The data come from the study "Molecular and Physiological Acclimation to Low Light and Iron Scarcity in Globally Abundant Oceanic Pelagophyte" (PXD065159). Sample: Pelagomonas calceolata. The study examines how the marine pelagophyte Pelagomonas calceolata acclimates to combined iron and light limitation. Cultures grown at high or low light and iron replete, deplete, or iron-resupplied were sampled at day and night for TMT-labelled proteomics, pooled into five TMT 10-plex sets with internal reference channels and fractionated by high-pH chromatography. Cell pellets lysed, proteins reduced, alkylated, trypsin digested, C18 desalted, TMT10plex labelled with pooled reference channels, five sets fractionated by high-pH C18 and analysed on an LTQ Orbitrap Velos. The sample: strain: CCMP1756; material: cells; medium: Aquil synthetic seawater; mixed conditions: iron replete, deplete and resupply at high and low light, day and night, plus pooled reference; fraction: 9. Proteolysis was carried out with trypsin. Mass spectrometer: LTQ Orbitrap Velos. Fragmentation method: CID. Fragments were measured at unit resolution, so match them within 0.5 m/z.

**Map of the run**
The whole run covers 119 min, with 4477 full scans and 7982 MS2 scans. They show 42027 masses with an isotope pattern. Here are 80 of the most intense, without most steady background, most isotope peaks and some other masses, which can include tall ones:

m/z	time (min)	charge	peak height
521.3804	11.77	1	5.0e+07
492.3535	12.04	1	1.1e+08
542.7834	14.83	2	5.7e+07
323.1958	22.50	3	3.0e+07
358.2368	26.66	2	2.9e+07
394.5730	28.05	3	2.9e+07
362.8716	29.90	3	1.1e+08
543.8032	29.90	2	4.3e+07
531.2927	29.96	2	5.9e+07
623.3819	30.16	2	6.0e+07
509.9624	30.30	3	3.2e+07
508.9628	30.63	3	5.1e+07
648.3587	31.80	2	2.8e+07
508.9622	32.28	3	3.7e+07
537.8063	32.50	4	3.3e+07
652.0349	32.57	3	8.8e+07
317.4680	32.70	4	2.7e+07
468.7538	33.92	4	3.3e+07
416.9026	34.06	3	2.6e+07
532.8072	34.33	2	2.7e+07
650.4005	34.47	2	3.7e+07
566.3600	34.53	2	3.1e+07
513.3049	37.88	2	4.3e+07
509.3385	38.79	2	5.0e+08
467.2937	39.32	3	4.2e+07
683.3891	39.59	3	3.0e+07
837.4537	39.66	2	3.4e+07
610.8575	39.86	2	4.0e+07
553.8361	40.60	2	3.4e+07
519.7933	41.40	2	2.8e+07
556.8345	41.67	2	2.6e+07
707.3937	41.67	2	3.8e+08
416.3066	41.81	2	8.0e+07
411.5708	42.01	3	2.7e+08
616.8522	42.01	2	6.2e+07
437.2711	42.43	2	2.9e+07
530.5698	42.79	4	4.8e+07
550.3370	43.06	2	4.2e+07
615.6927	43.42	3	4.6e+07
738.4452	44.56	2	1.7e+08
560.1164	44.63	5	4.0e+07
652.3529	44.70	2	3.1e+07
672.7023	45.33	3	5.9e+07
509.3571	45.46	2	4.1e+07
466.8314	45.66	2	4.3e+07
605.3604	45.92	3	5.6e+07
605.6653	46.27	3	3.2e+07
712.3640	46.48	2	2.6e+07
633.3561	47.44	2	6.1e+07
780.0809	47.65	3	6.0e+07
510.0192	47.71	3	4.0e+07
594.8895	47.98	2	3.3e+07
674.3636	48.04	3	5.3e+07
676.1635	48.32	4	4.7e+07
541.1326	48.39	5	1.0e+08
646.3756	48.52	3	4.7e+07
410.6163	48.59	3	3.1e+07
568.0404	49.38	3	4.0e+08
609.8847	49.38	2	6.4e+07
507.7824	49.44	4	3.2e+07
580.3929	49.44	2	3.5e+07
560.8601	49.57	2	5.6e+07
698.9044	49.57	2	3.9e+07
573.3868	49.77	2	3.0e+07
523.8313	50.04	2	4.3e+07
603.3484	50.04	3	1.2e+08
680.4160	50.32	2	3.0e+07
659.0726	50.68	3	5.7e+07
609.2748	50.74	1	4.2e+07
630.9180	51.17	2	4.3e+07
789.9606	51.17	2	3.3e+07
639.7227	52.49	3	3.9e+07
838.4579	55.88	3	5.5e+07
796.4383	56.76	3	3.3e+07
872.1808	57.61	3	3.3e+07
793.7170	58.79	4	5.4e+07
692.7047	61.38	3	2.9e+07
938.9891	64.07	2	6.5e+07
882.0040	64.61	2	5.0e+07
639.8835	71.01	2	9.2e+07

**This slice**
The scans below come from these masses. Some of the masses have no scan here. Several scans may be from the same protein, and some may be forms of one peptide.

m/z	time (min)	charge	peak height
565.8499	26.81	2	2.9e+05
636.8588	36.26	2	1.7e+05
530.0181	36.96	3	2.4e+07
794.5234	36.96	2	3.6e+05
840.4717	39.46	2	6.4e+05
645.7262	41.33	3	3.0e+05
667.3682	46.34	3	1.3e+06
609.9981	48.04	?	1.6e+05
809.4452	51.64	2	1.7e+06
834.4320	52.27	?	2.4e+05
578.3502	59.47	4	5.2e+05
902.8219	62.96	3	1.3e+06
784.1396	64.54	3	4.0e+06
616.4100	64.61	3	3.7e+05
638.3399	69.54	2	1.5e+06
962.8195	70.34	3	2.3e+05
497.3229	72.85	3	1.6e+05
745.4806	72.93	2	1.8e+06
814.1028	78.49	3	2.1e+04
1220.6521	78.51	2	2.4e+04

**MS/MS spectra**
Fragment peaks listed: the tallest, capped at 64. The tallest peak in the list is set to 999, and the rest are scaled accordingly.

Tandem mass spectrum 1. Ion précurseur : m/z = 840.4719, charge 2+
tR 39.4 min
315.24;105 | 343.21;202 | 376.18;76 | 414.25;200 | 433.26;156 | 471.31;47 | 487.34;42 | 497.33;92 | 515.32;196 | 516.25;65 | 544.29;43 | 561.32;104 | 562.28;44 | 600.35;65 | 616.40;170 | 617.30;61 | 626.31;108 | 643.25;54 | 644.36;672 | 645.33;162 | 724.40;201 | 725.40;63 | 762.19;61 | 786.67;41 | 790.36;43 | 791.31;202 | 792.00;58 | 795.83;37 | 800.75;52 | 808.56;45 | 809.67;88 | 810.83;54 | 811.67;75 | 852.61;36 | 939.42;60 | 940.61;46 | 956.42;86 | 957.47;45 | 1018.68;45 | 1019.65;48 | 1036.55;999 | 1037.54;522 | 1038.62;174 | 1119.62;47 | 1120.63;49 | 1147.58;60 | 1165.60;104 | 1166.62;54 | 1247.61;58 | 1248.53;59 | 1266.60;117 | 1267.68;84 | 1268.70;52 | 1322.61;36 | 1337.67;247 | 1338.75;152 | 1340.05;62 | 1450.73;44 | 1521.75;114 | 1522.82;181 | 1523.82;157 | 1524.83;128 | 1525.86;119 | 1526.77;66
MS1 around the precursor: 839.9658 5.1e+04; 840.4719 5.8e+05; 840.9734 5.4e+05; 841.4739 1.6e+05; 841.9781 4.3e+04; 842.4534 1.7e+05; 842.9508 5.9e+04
Best hit: [TMT6plex]-IATEPSQYQGK[TMT6plex] (confidence 0.99)
Source protein: NAD-dependent epimerase/dehydratase domain-containing protein (PECAL_2P09190, A0A8J2SDM8)
Marked peaks:
a(1): 315.24
b(1): 343.21
y(1): 376.18
b(2): 414.25
y(2): 433.26
a(3): 487.34
b(3)-H2O: 497.33
b(3): 515.32
b(3)+i: 516.25
y(3)-NH3: 544.29
y(3): 561.32
y(3)+i: 562.28
a(4): 616.40
b(4)-H2O: 626.31
b(4): 644.36
b(4)+i: 645.33
y(4): 724.40
y(4)+i: 725.40
b(7): 956.42
b(7)+i: 957.47
y(7)-H2O: 1018.68
y(7): 1036.55
y(7)+i: 1037.54
b(8): 1119.62
y(8)-H2O: 1147.58
y(8): 1165.60
y(8)+i: 1166.62
b(9): 1247.61
y(9)-H2O: 1248.53
y(9): 1266.60
y(9)+i: 1267.68
y(10): 1337.67
y(10)+i: 1338.75

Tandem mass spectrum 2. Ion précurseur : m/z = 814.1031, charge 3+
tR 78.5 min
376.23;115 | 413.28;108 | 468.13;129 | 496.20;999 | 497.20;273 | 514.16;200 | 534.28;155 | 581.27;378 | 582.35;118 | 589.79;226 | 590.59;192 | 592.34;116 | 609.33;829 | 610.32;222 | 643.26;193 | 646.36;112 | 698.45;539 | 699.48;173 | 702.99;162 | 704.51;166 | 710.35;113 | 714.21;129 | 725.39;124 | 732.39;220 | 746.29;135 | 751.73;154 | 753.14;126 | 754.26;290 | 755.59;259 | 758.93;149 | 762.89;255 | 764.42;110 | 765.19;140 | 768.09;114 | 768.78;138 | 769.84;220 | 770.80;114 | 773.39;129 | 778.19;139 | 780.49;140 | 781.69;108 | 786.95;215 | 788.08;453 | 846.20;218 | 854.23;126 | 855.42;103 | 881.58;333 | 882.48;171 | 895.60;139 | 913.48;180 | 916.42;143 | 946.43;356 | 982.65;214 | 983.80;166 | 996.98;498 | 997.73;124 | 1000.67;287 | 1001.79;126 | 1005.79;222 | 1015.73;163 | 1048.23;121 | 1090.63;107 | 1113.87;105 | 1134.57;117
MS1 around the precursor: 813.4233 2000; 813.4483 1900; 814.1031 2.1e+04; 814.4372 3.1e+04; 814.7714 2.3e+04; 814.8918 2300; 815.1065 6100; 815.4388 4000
Best hit: [Acetyl]-AESTTEAALVQALISNTPEALLR (confidence 0.90)
Source protein: Uncharacterized protein (PECAL_6P14780, A0A8J2T0M4)
Marked peaks:
b(4)-H2O: 413.28
b(6)-H2O: 643.26
y(6): 698.45
y(6)+i: 699.48
b(7): 732.39
y(14)^2: 762.89
b(15)^2: 764.42
y(17)-H2O^2: 881.58
y(8): 913.48
b(9): 916.42
y(9): 1000.67
y(9)+i: 1001.79
y(19)^2: 1005.79
y(10): 1113.87

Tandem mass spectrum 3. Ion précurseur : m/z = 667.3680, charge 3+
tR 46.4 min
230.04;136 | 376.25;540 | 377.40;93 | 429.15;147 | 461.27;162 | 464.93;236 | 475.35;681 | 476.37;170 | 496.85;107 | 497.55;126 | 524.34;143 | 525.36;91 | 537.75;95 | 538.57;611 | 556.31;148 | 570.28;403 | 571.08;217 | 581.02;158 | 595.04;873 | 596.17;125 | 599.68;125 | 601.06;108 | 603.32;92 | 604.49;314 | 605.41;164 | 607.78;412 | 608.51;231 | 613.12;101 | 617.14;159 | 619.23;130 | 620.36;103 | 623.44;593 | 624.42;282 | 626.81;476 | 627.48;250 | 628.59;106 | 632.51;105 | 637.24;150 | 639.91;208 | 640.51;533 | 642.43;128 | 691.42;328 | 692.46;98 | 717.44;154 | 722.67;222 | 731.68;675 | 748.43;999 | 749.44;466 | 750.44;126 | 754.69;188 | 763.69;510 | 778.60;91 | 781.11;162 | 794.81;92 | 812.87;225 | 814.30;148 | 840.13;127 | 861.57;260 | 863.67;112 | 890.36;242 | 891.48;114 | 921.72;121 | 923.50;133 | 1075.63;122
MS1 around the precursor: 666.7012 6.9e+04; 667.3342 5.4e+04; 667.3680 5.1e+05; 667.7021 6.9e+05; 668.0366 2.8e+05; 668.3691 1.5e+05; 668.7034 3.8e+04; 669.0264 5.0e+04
Best hit: [TMT6plex]-M[Oxidation]RSTAEAFLGSEVK[TMT6plex] (confidence 0.99)
Source protein: Endoplasmic reticulum chaperone BIP (PECAL_1P02760, A0A8J2S8D5)
Marked peaks:
y(1): 376.25
y(1)+i: 377.40
b(6)^2: 461.27
y(2): 475.35
y(2)+i: 476.37
b(7)^2: 496.85
b(8)^2: 570.28
b(3)-NH3: 603.32
y(3): 604.49
y(3)+i: 605.41
b(9)^2: 626.81
y(10)^2: 640.51
y(4): 691.42
y(4)+i: 692.46
y(5): 748.43
y(5)+i: 749.44
b(12)^2: 763.69
b(13)^2 or y(13)^2: 812.87
y(6): 861.57

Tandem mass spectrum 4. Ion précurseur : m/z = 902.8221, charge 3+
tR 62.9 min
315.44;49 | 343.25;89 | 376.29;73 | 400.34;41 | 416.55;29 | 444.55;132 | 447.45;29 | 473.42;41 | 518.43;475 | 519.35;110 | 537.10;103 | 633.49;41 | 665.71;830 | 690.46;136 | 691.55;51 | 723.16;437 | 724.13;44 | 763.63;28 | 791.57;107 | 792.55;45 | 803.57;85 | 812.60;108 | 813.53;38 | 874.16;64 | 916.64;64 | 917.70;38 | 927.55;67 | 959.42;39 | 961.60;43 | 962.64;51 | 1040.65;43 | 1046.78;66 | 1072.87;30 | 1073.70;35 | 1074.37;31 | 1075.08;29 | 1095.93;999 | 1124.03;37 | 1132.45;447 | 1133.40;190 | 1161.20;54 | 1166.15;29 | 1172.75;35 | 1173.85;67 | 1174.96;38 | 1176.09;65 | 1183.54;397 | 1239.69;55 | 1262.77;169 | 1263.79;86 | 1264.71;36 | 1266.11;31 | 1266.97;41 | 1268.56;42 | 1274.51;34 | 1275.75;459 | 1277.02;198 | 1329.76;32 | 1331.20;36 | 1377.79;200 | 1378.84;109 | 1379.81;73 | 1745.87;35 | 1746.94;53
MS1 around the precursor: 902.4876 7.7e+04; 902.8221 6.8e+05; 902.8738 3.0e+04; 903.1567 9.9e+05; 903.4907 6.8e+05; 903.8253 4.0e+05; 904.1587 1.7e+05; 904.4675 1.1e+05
Best hit: [TMT6plex]-ITPSYVAWDDAGERLIGDAAK[TMT6plex] (confidence 0.99)
Source protein: Endoplasmic reticulum chaperone BIP (PECAL_1P02760, A0A8J2S8D5)
Marked peaks:
b(1): 343.25
y(1): 376.29
y(2): 447.45
y(3): 518.43
y(3)+i: 519.35
y(8)^2: 537.10
y(4): 633.49
y(11)^2: 665.71
y(5): 690.46
y(5)+i: 691.55
y(12)^2: 723.16
b(5): 791.57
b(5)+i: 792.55
y(6): 803.57
y(7): 916.64
y(7)+i: 917.70
b(7): 961.60
y(8): 1072.87
y(19)^2: 1132.45
b(20)^2: 1166.15
y(20)-H2O^2: 1173.85
b(9): 1262.77
b(9)+i: 1263.79
y(11): 1329.76
b(10): 1377.79
b(10)+i: 1378.84
y(14): 1745.87

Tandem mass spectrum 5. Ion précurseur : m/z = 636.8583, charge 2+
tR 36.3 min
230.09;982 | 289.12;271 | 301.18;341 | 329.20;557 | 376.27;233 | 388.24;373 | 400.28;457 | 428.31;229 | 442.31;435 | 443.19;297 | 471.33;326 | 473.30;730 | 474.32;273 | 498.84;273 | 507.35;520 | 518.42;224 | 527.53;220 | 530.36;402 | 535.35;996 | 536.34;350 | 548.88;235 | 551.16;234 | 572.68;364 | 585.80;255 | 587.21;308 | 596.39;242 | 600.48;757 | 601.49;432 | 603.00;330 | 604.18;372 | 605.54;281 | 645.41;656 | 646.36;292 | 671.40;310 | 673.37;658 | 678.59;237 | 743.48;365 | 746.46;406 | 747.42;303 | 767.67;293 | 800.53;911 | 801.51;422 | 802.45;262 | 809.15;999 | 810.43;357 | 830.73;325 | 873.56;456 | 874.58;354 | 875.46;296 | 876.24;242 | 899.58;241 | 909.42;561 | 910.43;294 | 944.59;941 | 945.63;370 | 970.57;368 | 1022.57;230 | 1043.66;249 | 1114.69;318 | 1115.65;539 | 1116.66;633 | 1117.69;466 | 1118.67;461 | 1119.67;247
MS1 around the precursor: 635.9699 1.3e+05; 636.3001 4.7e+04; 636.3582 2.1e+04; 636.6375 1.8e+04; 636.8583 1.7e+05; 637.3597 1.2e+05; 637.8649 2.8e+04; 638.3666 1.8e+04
Best hit: [TMT6plex]-VAAEAEVAGAR (confidence 0.98)
Source protein: Uncharacterized protein (PECAL_3P28670, A0A8J2WZW3)
Marked peaks:
a(1): 301.18
b(1): 329.20
b(2): 400.28
y(9)-H2O^2: 428.31
b(3): 471.33
y(5): 473.30
y(5)+i: 474.32
b(4): 600.48
b(5): 671.40
y(7): 673.37
b(6): 800.53
b(6)+i: 801.51
y(9): 873.56
b(7): 899.58
y(10): 944.59
y(10)+i: 945.63
b(8): 970.57

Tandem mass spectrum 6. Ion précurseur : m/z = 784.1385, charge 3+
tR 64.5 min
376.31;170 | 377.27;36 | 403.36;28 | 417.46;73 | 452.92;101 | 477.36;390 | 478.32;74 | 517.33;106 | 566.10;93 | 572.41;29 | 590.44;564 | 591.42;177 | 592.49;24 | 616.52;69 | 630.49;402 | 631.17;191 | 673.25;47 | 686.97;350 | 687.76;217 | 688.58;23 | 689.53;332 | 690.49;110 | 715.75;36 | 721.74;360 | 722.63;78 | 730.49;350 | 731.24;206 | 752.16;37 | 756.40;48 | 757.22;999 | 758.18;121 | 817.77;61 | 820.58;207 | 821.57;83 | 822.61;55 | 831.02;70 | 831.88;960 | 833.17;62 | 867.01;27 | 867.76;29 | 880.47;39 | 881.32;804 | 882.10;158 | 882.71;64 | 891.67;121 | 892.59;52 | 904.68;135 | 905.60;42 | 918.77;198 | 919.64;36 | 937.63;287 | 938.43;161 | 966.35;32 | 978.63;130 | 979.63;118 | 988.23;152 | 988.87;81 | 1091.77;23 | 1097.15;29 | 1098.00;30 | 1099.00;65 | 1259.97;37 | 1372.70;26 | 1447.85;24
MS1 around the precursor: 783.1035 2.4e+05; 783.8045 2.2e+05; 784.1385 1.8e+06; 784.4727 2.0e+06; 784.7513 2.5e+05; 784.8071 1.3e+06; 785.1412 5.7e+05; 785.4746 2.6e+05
Best hit: [TMT6plex]-K[TMT6plex]VFAPEEISAMVLTK[TMT6plex] (confidence 0.99)
Source protein: Endoplasmic reticulum chaperone BIP (PECAL_1P02760, A0A8J2S8D5)
Marked peaks:
y(1): 376.31
y(1)+i: 377.27
b(3)^2: 417.46
b(4)^2: 452.92
y(2): 477.36
y(2)+i: 478.32
b(6)^2: 566.10
y(3)-H2O: 572.41
y(3): 590.44
y(3)+i: 591.42
b(7)^2: 630.49
b(8)^2: 686.97
y(4): 689.53
y(4)+i: 690.49
b(9)-H2O^2: 721.74
b(9)^2: 730.49
b(10)-H2O^2: 757.22
y(5): 820.58
y(5)+i: 821.57
b(11)^2: 831.88
y(13)^2: 833.17
b(12)^2: 881.32
y(14)^2: 882.71
y(6): 891.67
y(6)+i: 892.59
b(4): 904.68
b(4)+i: 905.60
b(13)^2: 937.63
y(7): 978.63
b(14)^2: 988.23
y(8): 1091.77

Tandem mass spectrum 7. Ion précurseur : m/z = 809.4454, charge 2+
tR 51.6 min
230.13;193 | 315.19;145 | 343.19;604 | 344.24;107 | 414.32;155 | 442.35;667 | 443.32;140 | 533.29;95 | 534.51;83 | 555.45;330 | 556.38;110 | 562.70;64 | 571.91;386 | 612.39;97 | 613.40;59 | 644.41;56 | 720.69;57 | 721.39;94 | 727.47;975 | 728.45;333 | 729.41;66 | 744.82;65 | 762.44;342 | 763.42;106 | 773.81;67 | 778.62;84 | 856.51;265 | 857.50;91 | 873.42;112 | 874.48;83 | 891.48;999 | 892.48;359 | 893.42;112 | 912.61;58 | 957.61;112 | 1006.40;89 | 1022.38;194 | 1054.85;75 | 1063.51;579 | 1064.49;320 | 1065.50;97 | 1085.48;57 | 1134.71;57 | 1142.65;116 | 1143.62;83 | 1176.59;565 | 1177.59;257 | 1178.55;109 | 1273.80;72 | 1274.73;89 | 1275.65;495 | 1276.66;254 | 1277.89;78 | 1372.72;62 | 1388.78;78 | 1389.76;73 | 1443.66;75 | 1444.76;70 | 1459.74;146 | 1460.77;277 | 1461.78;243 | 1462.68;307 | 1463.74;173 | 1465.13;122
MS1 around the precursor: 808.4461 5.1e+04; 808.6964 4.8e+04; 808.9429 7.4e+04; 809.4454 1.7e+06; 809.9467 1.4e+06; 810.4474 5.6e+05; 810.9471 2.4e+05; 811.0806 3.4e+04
Best hit: [TMT6plex]-LVLGDETQGMVAR (confidence 0.99)
Source protein: Steroid dehydrogenase (PECAL_5P10460, A0A8J2SWQ6)
Marked peaks:
a(1): 315.19
b(1): 343.19
a(2): 414.32
b(2): 442.35
b(2)+i: 443.32
y(5): 533.29
b(3): 555.45
b(3)+i: 556.38
b(4): 612.39
y(6)-NH3: 644.41
b(5): 727.47
b(5)+i: 728.45
y(7): 762.44
y(7)+i: 763.42
b(6): 856.51
b(6)+i: 857.50
y(8)-H2O: 873.42
y(8): 891.48
y(8)+i: 892.48
b(7): 957.61
y(9): 1006.40
y(10): 1063.51
y(10)+i: 1064.49
b(8): 1085.48
b(9): 1142.65
b(9)+i: 1143.62
y(11): 1176.59
y(11)+i: 1177.59
b(10): 1273.80
y(12): 1275.65
y(12)+i: 1276.66
b(11): 1372.72
b(12): 1443.66
b(12)+i: 1444.76

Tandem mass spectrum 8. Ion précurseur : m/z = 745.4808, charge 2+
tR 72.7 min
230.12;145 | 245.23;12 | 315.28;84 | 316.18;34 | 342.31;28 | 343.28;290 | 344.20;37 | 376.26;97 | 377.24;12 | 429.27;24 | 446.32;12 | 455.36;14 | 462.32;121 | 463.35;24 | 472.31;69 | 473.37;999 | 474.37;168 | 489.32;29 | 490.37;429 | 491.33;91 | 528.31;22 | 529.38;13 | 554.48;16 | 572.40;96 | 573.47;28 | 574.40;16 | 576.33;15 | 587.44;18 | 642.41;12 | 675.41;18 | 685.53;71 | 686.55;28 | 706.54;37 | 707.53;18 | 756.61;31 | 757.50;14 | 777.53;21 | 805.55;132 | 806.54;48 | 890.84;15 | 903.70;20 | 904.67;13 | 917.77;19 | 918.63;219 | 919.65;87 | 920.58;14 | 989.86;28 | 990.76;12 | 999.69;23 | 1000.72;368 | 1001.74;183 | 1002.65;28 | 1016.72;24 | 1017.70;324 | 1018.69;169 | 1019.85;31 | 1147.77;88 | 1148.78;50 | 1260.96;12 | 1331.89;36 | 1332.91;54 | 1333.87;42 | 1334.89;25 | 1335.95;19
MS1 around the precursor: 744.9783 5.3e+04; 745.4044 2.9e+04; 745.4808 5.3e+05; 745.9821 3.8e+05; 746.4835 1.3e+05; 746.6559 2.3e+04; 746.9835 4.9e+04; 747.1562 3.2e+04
Best hit: [TMT6plex]-LFPFALVPK[TMT6plex] (confidence 0.99)
Source protein: Endoplasmic reticulum chaperone BIP (PECAL_1P02760, A0A8J2S8D5)
Marked peaks:
a(1): 315.28
b(1): 343.28
y(1): 376.26
y(1)+i: 377.24
a(2): 462.32
b(2)-H2O: 472.31
y(2): 473.37
y(2)+i: 474.37
b(2): 490.37
b(2)+i: 491.33
y(3)-H2O: 554.48
y(3): 572.40
y(3)+i: 573.47
b(3): 587.44
y(4): 685.53
y(4)+i: 686.55
a(4): 706.54
y(5): 756.61
y(5)+i: 757.50
a(5): 777.53
b(5): 805.55
b(5)+i: 806.54
y(6): 903.70
y(6)+i: 904.67
b(6): 918.63
b(6)+i: 919.65
b(7)-H2O: 999.69
y(7): 1000.72
y(7)+i: 1001.74
b(7): 1017.70
b(7)+i: 1018.69
y(8): 1147.77
y(8)+i: 1148.78

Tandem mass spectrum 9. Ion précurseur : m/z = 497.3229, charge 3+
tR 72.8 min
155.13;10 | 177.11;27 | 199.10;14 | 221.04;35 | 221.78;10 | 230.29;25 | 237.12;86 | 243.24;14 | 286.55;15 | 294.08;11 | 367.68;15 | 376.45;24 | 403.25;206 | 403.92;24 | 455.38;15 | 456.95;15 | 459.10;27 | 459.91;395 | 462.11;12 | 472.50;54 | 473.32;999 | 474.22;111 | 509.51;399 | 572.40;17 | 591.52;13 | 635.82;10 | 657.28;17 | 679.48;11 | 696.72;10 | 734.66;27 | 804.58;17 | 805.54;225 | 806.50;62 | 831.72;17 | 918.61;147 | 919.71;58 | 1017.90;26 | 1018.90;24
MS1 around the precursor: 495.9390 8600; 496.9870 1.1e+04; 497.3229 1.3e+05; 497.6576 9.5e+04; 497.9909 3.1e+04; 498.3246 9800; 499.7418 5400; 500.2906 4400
The same neutral mass as scan 8, at another charge and at about the same time. The peaks in common include scan 8's b(5), b(6), b(7), y(1) and y(2).
Best hit: [TMT6plex]-LFPFALVPK[TMT6plex] (confidence 0.99)
Source protein: Endoplasmic reticulum chaperone BIP (PECAL_1P02760, A0A8J2S8D5)
Marked peaks:
y(2)^2: 237.12
y(1): 376.45
b(5)^2: 403.25
b(6)^2: 459.91
b(2)-H2O: 472.50
y(2): 473.32
y(2)+i: 474.22
b(7)^2: 509.51
b(4): 734.66
b(5): 805.54
b(5)+i: 806.50
b(6): 918.61
b(6)+i: 919.71
b(7): 1017.90

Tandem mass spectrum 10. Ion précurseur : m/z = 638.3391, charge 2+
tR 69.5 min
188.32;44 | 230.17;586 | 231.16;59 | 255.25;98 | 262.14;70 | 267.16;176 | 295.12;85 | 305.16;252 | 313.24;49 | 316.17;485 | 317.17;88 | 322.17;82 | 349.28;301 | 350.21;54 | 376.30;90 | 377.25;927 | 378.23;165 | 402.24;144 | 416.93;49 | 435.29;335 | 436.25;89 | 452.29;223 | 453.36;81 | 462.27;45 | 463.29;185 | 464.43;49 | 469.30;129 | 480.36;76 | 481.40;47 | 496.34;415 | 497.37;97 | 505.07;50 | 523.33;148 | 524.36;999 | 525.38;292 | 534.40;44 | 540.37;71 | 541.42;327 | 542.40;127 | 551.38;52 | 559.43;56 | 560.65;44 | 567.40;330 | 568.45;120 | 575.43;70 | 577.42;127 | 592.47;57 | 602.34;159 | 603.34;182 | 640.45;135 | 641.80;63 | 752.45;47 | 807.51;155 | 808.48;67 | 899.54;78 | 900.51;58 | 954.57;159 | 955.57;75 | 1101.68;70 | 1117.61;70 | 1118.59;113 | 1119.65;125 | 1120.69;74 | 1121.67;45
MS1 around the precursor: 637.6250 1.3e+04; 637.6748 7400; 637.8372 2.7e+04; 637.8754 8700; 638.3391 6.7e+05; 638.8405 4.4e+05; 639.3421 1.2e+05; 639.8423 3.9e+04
Best hit: [TMT6plex]-FFDPAFFR (confidence 0.95)
Source protein: Proline iminopeptidase (PECAL_3P22630, A0A8J2WY68)
Marked peaks:
y(2)-NH3: 305.16
y(2): 322.17
a(1): 349.28
b(1): 377.25
b(1)+i: 378.23
y(3)-NH3: 452.29
y(3)-NH3+i: 453.36
y(3): 469.30
a(2): 496.34
y(4)-NH3: 523.33
b(2): 524.36
b(2)+i: 525.38
y(4): 540.37
y(6): 752.45
b(5): 807.51
b(5)+i: 808.48
y(7): 899.54
b(6): 954.57
b(6)+i: 955.57
b(7): 1101.68

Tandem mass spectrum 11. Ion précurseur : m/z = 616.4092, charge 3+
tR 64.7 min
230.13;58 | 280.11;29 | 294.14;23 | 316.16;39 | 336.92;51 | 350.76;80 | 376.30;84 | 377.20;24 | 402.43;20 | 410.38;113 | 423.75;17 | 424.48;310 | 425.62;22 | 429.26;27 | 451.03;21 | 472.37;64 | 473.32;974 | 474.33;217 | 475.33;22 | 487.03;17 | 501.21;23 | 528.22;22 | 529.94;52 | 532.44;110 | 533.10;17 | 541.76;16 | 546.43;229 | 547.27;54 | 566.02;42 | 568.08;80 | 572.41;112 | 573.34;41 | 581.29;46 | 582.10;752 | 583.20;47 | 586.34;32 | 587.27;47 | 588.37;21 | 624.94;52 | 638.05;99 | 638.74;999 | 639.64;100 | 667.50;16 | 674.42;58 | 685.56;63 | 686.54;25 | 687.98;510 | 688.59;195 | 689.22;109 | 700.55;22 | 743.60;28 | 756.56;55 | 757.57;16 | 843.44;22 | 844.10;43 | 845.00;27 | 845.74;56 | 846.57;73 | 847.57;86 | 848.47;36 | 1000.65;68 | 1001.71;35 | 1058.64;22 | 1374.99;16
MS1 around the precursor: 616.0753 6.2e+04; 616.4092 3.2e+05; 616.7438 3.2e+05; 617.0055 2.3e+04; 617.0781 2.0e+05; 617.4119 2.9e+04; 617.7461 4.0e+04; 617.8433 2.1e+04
Compared with scan 8, this peptide measures about 357.26 Da heavier. Recurring here: scan 8's y(1), y(2), y(3), y(4), y(5) and y(7). Shifted by that mass: scan 8's b(1) to 700.55 (b(2) here), b(2) to 847.57 (b(3) here), b(7) to 1374.99 (b(8) here).
Best hit: [TMT6plex]-K[TMT6plex]LFPFALVPK[TMT6plex] (confidence 0.99)
Source protein: Endoplasmic reticulum chaperone BIP (PECAL_1P02760, A0A8J2S8D5)
Marked peaks:
b(2)^2: 350.76
y(1): 376.30
y(1)+i: 377.20
b(3)^2: 424.48
y(2): 473.32
y(2)+i: 474.33
b(5)^2: 546.43
y(3): 572.41
y(3)+i: 573.34
b(6)^2: 582.10
b(7)^2: 638.74
y(4)-H2O: 667.50
y(4): 685.56
y(4)+i: 686.54
b(8)^2: 687.98
b(2): 700.55
y(5): 756.56
y(5)+i: 757.57
b(3): 847.57
b(3)+i: 848.47
y(7): 1000.65
y(7)+i: 1001.71
b(8): 1374.99

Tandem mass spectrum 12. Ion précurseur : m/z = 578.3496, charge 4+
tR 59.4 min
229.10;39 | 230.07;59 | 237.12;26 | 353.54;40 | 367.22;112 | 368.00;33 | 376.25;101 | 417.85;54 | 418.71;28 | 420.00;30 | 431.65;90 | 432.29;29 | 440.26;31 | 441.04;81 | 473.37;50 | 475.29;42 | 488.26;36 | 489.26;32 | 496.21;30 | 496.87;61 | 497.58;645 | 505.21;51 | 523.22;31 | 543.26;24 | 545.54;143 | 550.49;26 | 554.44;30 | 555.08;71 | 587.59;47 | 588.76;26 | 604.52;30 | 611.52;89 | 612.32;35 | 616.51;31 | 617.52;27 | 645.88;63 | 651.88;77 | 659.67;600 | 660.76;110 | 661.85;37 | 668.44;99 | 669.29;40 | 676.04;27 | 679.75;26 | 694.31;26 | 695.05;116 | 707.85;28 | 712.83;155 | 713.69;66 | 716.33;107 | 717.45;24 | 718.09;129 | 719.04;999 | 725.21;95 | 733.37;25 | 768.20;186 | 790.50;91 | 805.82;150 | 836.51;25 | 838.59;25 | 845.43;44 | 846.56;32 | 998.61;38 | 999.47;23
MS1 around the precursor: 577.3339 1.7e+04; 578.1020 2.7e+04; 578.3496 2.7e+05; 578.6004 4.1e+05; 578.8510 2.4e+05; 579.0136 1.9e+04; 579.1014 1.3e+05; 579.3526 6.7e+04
Best hit: [TMT6plex]-ARFEELNLDLFK[TMT6plex]K[TMT6plex] (confidence 0.99)
Source protein: Endoplasmic reticulum chaperone BIP (PECAL_1P02760, A0A8J2S8D5)
Marked peaks:
b(4)^2 or y(2)^2: 367.22
y(1): 376.25
b(5)^2: 431.65
y(3)^2: 441.04
y(4)^2: 497.58
b(7)^2: 545.54
b(3): 604.52
y(6)^2: 611.52
b(9)^2: 659.67
y(7)^2: 668.44
y(8)^2: 725.21
b(4): 733.37

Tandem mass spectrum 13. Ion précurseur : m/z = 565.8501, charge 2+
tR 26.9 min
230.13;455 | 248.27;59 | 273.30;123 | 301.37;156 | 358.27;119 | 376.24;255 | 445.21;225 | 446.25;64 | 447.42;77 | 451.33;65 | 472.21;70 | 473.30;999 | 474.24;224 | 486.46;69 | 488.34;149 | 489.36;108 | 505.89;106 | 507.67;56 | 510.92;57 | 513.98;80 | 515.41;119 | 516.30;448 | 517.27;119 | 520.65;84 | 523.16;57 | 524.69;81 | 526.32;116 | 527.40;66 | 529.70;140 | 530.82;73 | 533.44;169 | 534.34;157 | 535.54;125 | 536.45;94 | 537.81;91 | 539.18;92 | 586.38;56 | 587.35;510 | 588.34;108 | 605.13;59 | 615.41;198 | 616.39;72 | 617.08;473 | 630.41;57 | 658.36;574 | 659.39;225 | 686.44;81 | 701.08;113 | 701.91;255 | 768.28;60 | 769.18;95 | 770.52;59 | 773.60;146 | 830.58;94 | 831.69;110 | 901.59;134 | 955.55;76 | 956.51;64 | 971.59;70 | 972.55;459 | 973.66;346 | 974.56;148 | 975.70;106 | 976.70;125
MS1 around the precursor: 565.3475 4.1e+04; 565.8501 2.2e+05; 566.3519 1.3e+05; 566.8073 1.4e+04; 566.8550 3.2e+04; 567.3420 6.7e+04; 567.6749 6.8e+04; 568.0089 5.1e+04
Best hit: [TMT6plex]-AGSAAAPK[TMT6plex] (confidence 0.98)
Source protein: Uncharacterized protein (PECAL_3P01170, A0A8J2SN60)
Marked peaks:
a(1): 273.30
b(2): 358.27
y(1): 376.24
b(3): 445.21
b(3)+i: 446.25
y(2): 473.30
y(2)+i: 474.24
a(4): 488.34
b(4): 516.30
b(4)+i: 517.27
y(3)-H2O: 526.32
b(5): 587.35
b(5)+i: 588.34
y(4): 615.41
y(4)+i: 616.39
a(6): 630.41
b(6): 658.36
b(6)+i: 659.39
y(5): 686.44
y(6): 773.60
y(7): 830.58

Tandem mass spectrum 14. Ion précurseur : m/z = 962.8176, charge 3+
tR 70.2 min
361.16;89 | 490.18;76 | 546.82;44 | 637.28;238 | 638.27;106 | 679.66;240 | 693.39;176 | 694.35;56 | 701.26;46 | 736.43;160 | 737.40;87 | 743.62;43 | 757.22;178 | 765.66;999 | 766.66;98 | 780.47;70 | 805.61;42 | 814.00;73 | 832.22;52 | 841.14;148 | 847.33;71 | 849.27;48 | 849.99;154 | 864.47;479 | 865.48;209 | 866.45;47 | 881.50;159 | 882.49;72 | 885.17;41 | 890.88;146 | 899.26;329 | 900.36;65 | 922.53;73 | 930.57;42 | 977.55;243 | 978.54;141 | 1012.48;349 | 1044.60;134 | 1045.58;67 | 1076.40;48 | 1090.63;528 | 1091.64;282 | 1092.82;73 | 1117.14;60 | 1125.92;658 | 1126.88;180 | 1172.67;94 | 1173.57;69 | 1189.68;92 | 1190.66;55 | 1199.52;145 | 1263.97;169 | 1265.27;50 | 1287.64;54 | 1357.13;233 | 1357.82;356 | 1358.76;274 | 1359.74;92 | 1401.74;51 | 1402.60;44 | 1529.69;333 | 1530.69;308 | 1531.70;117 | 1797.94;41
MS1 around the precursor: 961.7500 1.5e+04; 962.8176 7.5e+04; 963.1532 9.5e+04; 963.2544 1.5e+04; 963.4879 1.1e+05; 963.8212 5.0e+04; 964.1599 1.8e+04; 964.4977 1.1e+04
Best hit: [TMT6plex]-SQTFSTYQDNQPAVLIQVFEGER (confidence 0.99)
Source protein: Endoplasmic reticulum chaperone BIP (PECAL_1P02760, A0A8J2S8D5)
Marked peaks:
y(3): 361.16
y(4): 490.18
y(5): 637.28
y(5)+i: 638.27
y(12)^2: 679.66
b(4): 693.39
b(4)+i: 694.35
y(6): 736.43
y(6)+i: 737.40
y(13)^2: 743.62
b(11)^2: 765.66
b(5): 780.47
b(12)^2: 814.00
y(7): 864.47
y(7)+i: 865.48
b(6): 881.50
b(6)+i: 882.49
b(14)^2: 899.26
y(8): 977.55
y(8)+i: 978.54
b(16)^2: 1012.48
b(7): 1044.60
b(7)+i: 1045.58
y(9): 1090.63
y(9)+i: 1091.64
b(18)^2: 1125.92
b(8) or y(10)-NH3: 1172.67
y(10): 1189.68
y(10)+i: 1190.66
b(19)^2: 1199.52
b(20)^2: 1263.97
b(9): 1287.64
b(22)^2: 1357.13
y(12): 1357.82
y(12)+i: 1358.76
b(10): 1401.74
b(10)+i: 1402.60
b(11): 1529.69
b(11)+i: 1530.69

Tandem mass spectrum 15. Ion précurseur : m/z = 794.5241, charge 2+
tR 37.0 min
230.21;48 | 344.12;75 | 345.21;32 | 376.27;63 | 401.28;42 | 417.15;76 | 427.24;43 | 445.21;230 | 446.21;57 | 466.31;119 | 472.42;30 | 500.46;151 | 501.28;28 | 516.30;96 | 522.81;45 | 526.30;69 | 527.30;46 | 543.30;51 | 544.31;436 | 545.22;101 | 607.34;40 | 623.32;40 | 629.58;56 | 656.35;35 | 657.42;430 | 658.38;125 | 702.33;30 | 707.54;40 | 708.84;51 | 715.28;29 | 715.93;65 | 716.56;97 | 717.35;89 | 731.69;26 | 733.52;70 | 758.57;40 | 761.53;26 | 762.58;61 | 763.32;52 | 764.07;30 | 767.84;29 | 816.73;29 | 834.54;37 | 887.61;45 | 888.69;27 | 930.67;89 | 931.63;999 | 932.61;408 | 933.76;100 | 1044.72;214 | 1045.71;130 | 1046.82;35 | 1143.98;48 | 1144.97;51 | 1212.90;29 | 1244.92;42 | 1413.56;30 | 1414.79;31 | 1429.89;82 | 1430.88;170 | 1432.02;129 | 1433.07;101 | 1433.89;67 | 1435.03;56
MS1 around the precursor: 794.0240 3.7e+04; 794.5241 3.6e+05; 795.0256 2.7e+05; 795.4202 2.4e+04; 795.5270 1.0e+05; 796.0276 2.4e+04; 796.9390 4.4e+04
Best hit: [TMT6plex]-NTVIPTK[TMT6plex]K[TMT6plex] (confidence 0.99)
Source protein: Endoplasmic reticulum chaperone BIP (PECAL_1P02760, A0A8J2S8D5)
Marked peaks:
b(1): 344.12
y(1): 376.27
b(2)-H2O: 427.24
b(2): 445.21
b(2)+i: 446.21
y(4)^2: 466.31
a(3): 516.30
y(5)^2: 522.81
b(3)-H2O: 526.30
b(3): 544.31
b(3)+i: 545.22
b(4): 657.42
b(4)+i: 658.38
y(2)-NH3: 716.56
y(2): 733.52
y(3): 834.54
y(4): 931.63
y(4)+i: 932.61
y(5): 1044.72
y(5)+i: 1045.71
b(7): 1212.90
y(7): 1244.92

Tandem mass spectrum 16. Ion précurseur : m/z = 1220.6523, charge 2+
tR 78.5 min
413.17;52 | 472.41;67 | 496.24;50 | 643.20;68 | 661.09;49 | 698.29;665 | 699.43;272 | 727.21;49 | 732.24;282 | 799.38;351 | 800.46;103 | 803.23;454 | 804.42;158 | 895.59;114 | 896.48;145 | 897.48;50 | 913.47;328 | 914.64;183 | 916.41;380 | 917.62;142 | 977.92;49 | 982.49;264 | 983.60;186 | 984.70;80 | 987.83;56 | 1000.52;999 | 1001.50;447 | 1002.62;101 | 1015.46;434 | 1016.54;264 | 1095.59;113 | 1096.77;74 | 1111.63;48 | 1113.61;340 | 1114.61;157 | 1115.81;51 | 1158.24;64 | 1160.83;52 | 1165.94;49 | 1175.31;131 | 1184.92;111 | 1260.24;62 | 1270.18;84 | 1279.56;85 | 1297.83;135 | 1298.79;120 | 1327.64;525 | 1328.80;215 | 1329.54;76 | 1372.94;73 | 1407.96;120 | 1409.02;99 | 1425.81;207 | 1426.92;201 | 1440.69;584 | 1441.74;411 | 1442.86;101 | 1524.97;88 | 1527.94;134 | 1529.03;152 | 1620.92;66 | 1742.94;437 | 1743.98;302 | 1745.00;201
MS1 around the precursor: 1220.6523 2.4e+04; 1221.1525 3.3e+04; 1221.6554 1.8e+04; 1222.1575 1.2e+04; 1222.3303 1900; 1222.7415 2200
Same neutral mass as scan 2, at another charge and at about the same time. The peaks in common include that scan's b(7), b(9), y(6), y(8), y(9) and y(10).
Best hit: [Acetyl]-AESTTEAALVQALISNTPEALLR (confidence 0.99)
Source protein: Uncharacterized protein (PECAL_6P14780, A0A8J2T0M4)
Marked peaks:
b(4)-H2O: 413.17
y(4): 472.41
b(6)-H2O: 643.20
b(6): 661.09
y(6): 698.29
y(6)+i: 699.43
b(7): 732.24
y(7): 799.38
y(7)+i: 800.46
b(8): 803.23
b(8)+i: 804.42
y(8)-NH3: 896.48
y(8)-NH3+i: 897.48
y(8): 913.47
y(8)+i: 914.64
b(9): 916.41
y(9)-H2O: 982.49
y(9)-H2O+i: 983.60
y(9): 1000.52
y(9)+i: 1001.50
b(10): 1015.46
b(10)+i: 1016.54
y(10)-H2O: 1095.59
y(10)-H2O+i: 1096.77
y(10): 1113.61
y(10)+i: 1114.61
y(12): 1297.83
y(12)+i: 1298.79
b(13): 1327.64
b(13)+i: 1328.80
y(13): 1425.81
y(13)+i: 1426.92
b(14): 1440.69
b(14)+i: 1441.74
y(14): 1524.97
y(15)-NH3: 1620.92
b(17): 1742.94
b(17)+i: 1743.98

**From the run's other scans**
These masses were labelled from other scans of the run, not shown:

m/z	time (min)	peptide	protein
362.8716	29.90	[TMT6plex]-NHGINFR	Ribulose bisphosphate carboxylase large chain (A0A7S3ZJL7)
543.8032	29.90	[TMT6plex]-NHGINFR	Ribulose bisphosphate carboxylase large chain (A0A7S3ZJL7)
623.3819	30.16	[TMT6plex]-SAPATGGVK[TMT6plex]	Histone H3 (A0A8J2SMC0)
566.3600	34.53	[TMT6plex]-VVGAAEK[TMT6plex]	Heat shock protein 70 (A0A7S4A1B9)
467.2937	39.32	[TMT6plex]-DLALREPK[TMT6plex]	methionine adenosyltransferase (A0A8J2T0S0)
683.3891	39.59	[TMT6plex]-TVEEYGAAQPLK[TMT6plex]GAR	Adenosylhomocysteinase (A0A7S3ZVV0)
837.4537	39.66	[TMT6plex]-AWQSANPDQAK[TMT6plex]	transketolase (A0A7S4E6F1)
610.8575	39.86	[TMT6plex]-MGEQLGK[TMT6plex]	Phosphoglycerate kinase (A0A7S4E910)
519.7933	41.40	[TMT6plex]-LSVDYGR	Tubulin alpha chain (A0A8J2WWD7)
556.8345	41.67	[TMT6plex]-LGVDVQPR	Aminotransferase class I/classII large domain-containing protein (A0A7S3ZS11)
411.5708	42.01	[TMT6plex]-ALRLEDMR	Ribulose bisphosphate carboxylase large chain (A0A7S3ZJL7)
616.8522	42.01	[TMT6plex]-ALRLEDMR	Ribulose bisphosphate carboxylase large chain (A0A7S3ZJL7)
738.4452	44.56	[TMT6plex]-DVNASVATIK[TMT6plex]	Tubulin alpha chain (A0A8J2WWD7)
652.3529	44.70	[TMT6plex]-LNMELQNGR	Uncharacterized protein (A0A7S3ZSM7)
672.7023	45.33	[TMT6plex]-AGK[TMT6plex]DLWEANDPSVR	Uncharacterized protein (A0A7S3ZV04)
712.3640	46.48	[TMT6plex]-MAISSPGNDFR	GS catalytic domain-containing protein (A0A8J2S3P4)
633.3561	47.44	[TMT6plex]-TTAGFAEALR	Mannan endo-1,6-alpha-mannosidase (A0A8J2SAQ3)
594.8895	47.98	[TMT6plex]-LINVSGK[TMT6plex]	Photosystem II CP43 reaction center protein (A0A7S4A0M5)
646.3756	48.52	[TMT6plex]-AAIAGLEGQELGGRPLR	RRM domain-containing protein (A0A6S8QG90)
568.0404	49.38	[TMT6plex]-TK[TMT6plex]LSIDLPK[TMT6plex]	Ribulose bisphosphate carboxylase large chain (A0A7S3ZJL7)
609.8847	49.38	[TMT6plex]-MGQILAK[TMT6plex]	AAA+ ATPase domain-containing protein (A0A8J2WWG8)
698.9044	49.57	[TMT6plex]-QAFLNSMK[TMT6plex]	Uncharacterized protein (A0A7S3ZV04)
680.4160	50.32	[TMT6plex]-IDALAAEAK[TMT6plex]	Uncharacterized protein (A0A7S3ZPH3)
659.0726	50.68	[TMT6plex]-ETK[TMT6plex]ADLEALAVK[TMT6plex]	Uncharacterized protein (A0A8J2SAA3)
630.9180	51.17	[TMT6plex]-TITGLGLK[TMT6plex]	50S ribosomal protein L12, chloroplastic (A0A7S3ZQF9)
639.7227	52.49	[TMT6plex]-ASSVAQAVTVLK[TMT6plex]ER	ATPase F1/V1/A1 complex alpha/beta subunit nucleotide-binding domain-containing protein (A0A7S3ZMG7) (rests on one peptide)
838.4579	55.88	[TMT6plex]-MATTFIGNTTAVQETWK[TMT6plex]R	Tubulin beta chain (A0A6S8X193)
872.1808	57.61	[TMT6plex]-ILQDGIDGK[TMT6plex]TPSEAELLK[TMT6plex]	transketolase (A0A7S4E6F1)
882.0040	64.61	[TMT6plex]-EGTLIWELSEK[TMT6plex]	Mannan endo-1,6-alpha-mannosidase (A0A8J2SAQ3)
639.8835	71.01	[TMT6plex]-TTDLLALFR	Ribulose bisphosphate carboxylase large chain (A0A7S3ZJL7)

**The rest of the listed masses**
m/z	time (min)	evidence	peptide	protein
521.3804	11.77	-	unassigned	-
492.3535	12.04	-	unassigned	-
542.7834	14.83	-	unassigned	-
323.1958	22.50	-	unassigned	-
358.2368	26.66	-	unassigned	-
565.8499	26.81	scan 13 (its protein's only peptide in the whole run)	[TMT6plex]-AGSAAAPK[TMT6plex]	Uncharacterized protein (A0A8J2SN60) (rests on one peptide)
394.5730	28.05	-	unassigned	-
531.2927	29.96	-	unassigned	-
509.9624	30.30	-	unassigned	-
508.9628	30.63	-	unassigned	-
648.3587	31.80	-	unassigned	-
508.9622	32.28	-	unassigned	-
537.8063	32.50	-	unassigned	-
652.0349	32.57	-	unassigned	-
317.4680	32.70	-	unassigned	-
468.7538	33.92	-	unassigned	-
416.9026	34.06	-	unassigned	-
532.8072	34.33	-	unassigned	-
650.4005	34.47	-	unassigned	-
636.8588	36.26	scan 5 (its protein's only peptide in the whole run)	[TMT6plex]-VAAEAEVAGAR	Uncharacterized protein (A0A8J2WZW3) (rests on one peptide)
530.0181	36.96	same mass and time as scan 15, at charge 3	[TMT6plex]-NTVIPTK[TMT6plex]K[TMT6plex]	Endoplasmic reticulum chaperone BIP (A0A8J2S8D5)
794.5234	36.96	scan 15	[TMT6plex]-NTVIPTK[TMT6plex]K[TMT6plex]	Endoplasmic reticulum chaperone BIP (A0A8J2S8D5)
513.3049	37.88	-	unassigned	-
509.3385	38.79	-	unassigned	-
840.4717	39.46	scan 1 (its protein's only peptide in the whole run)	[TMT6plex]-IATEPSQYQGK[TMT6plex]	NAD-dependent epimerase/dehydratase domain-containing protein (A0A8J2SDM8) (rests on one peptide)
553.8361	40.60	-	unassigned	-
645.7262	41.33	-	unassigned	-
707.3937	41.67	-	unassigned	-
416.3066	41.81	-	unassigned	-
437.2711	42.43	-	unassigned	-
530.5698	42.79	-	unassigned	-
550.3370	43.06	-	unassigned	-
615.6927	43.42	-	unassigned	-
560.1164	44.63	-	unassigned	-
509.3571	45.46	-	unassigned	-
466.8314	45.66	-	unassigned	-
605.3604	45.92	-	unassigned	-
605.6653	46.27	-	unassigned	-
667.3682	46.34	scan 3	[TMT6plex]-M[Oxidation]RSTAEAFLGSEVK[TMT6plex]	Endoplasmic reticulum chaperone BIP (A0A8J2S8D5)
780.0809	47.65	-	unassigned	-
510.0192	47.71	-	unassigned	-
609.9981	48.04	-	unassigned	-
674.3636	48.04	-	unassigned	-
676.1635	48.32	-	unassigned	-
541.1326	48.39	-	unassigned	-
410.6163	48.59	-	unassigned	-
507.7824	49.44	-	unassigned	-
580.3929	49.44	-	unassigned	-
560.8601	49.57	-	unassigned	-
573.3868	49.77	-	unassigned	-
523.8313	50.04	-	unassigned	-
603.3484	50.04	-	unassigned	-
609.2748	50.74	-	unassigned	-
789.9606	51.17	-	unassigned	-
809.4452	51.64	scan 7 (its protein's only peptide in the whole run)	[TMT6plex]-LVLGDETQGMVAR	Steroid dehydrogenase (A0A8J2SWQ6) (rests on one peptide)
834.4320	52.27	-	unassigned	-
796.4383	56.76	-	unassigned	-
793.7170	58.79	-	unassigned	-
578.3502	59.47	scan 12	[TMT6plex]-ARFEELNLDLFK[TMT6plex]K[TMT6plex]	Endoplasmic reticulum chaperone BIP (A0A8J2S8D5)
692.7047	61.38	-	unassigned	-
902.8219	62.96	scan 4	[TMT6plex]-ITPSYVAWDDAGERLIGDAAK[TMT6plex]	Endoplasmic reticulum chaperone BIP (A0A8J2S8D5)
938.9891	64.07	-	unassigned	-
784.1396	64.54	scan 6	[TMT6plex]-K[TMT6plex]VFAPEEISAMVLTK[TMT6plex]	Endoplasmic reticulum chaperone BIP (A0A8J2S8D5)
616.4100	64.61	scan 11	[TMT6plex]-K[TMT6plex]LFPFALVPK[TMT6plex]	Endoplasmic reticulum chaperone BIP (A0A8J2S8D5)
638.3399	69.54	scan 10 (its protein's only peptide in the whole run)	[TMT6plex]-FFDPAFFR	Proline iminopeptidase (A0A8J2WY68) (rests on one peptide)
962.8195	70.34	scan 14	[TMT6plex]-SQTFSTYQDNQPAVLIQVFEGER	Endoplasmic reticulum chaperone BIP (A0A8J2S8D5)
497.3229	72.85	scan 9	[TMT6plex]-LFPFALVPK[TMT6plex]	Endoplasmic reticulum chaperone BIP (A0A8J2S8D5)
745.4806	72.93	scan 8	[TMT6plex]-LFPFALVPK[TMT6plex]	Endoplasmic reticulum chaperone BIP (A0A8J2S8D5)
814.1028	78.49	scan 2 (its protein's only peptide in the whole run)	[Acetyl]-AESTTEAALVQALISNTPEALLR	Uncharacterized protein (A0A8J2T0M4) (rests on one peptide)
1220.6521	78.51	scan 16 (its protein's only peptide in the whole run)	[Acetyl]-AESTTEAALVQALISNTPEALLR	Uncharacterized protein (A0A8J2T0M4) (rests on one peptide)

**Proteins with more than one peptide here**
- Scans 3, 4, 6, 8, 9, 11, 12, 14 and 15: 8 peptides of Endoplasmic reticulum chaperone BIP (PECAL_1P02760, A0A8J2S8D5). These scans cover residues 55-75, 107-116, 132-160, 319-331 and 436-466 of its 474 residues.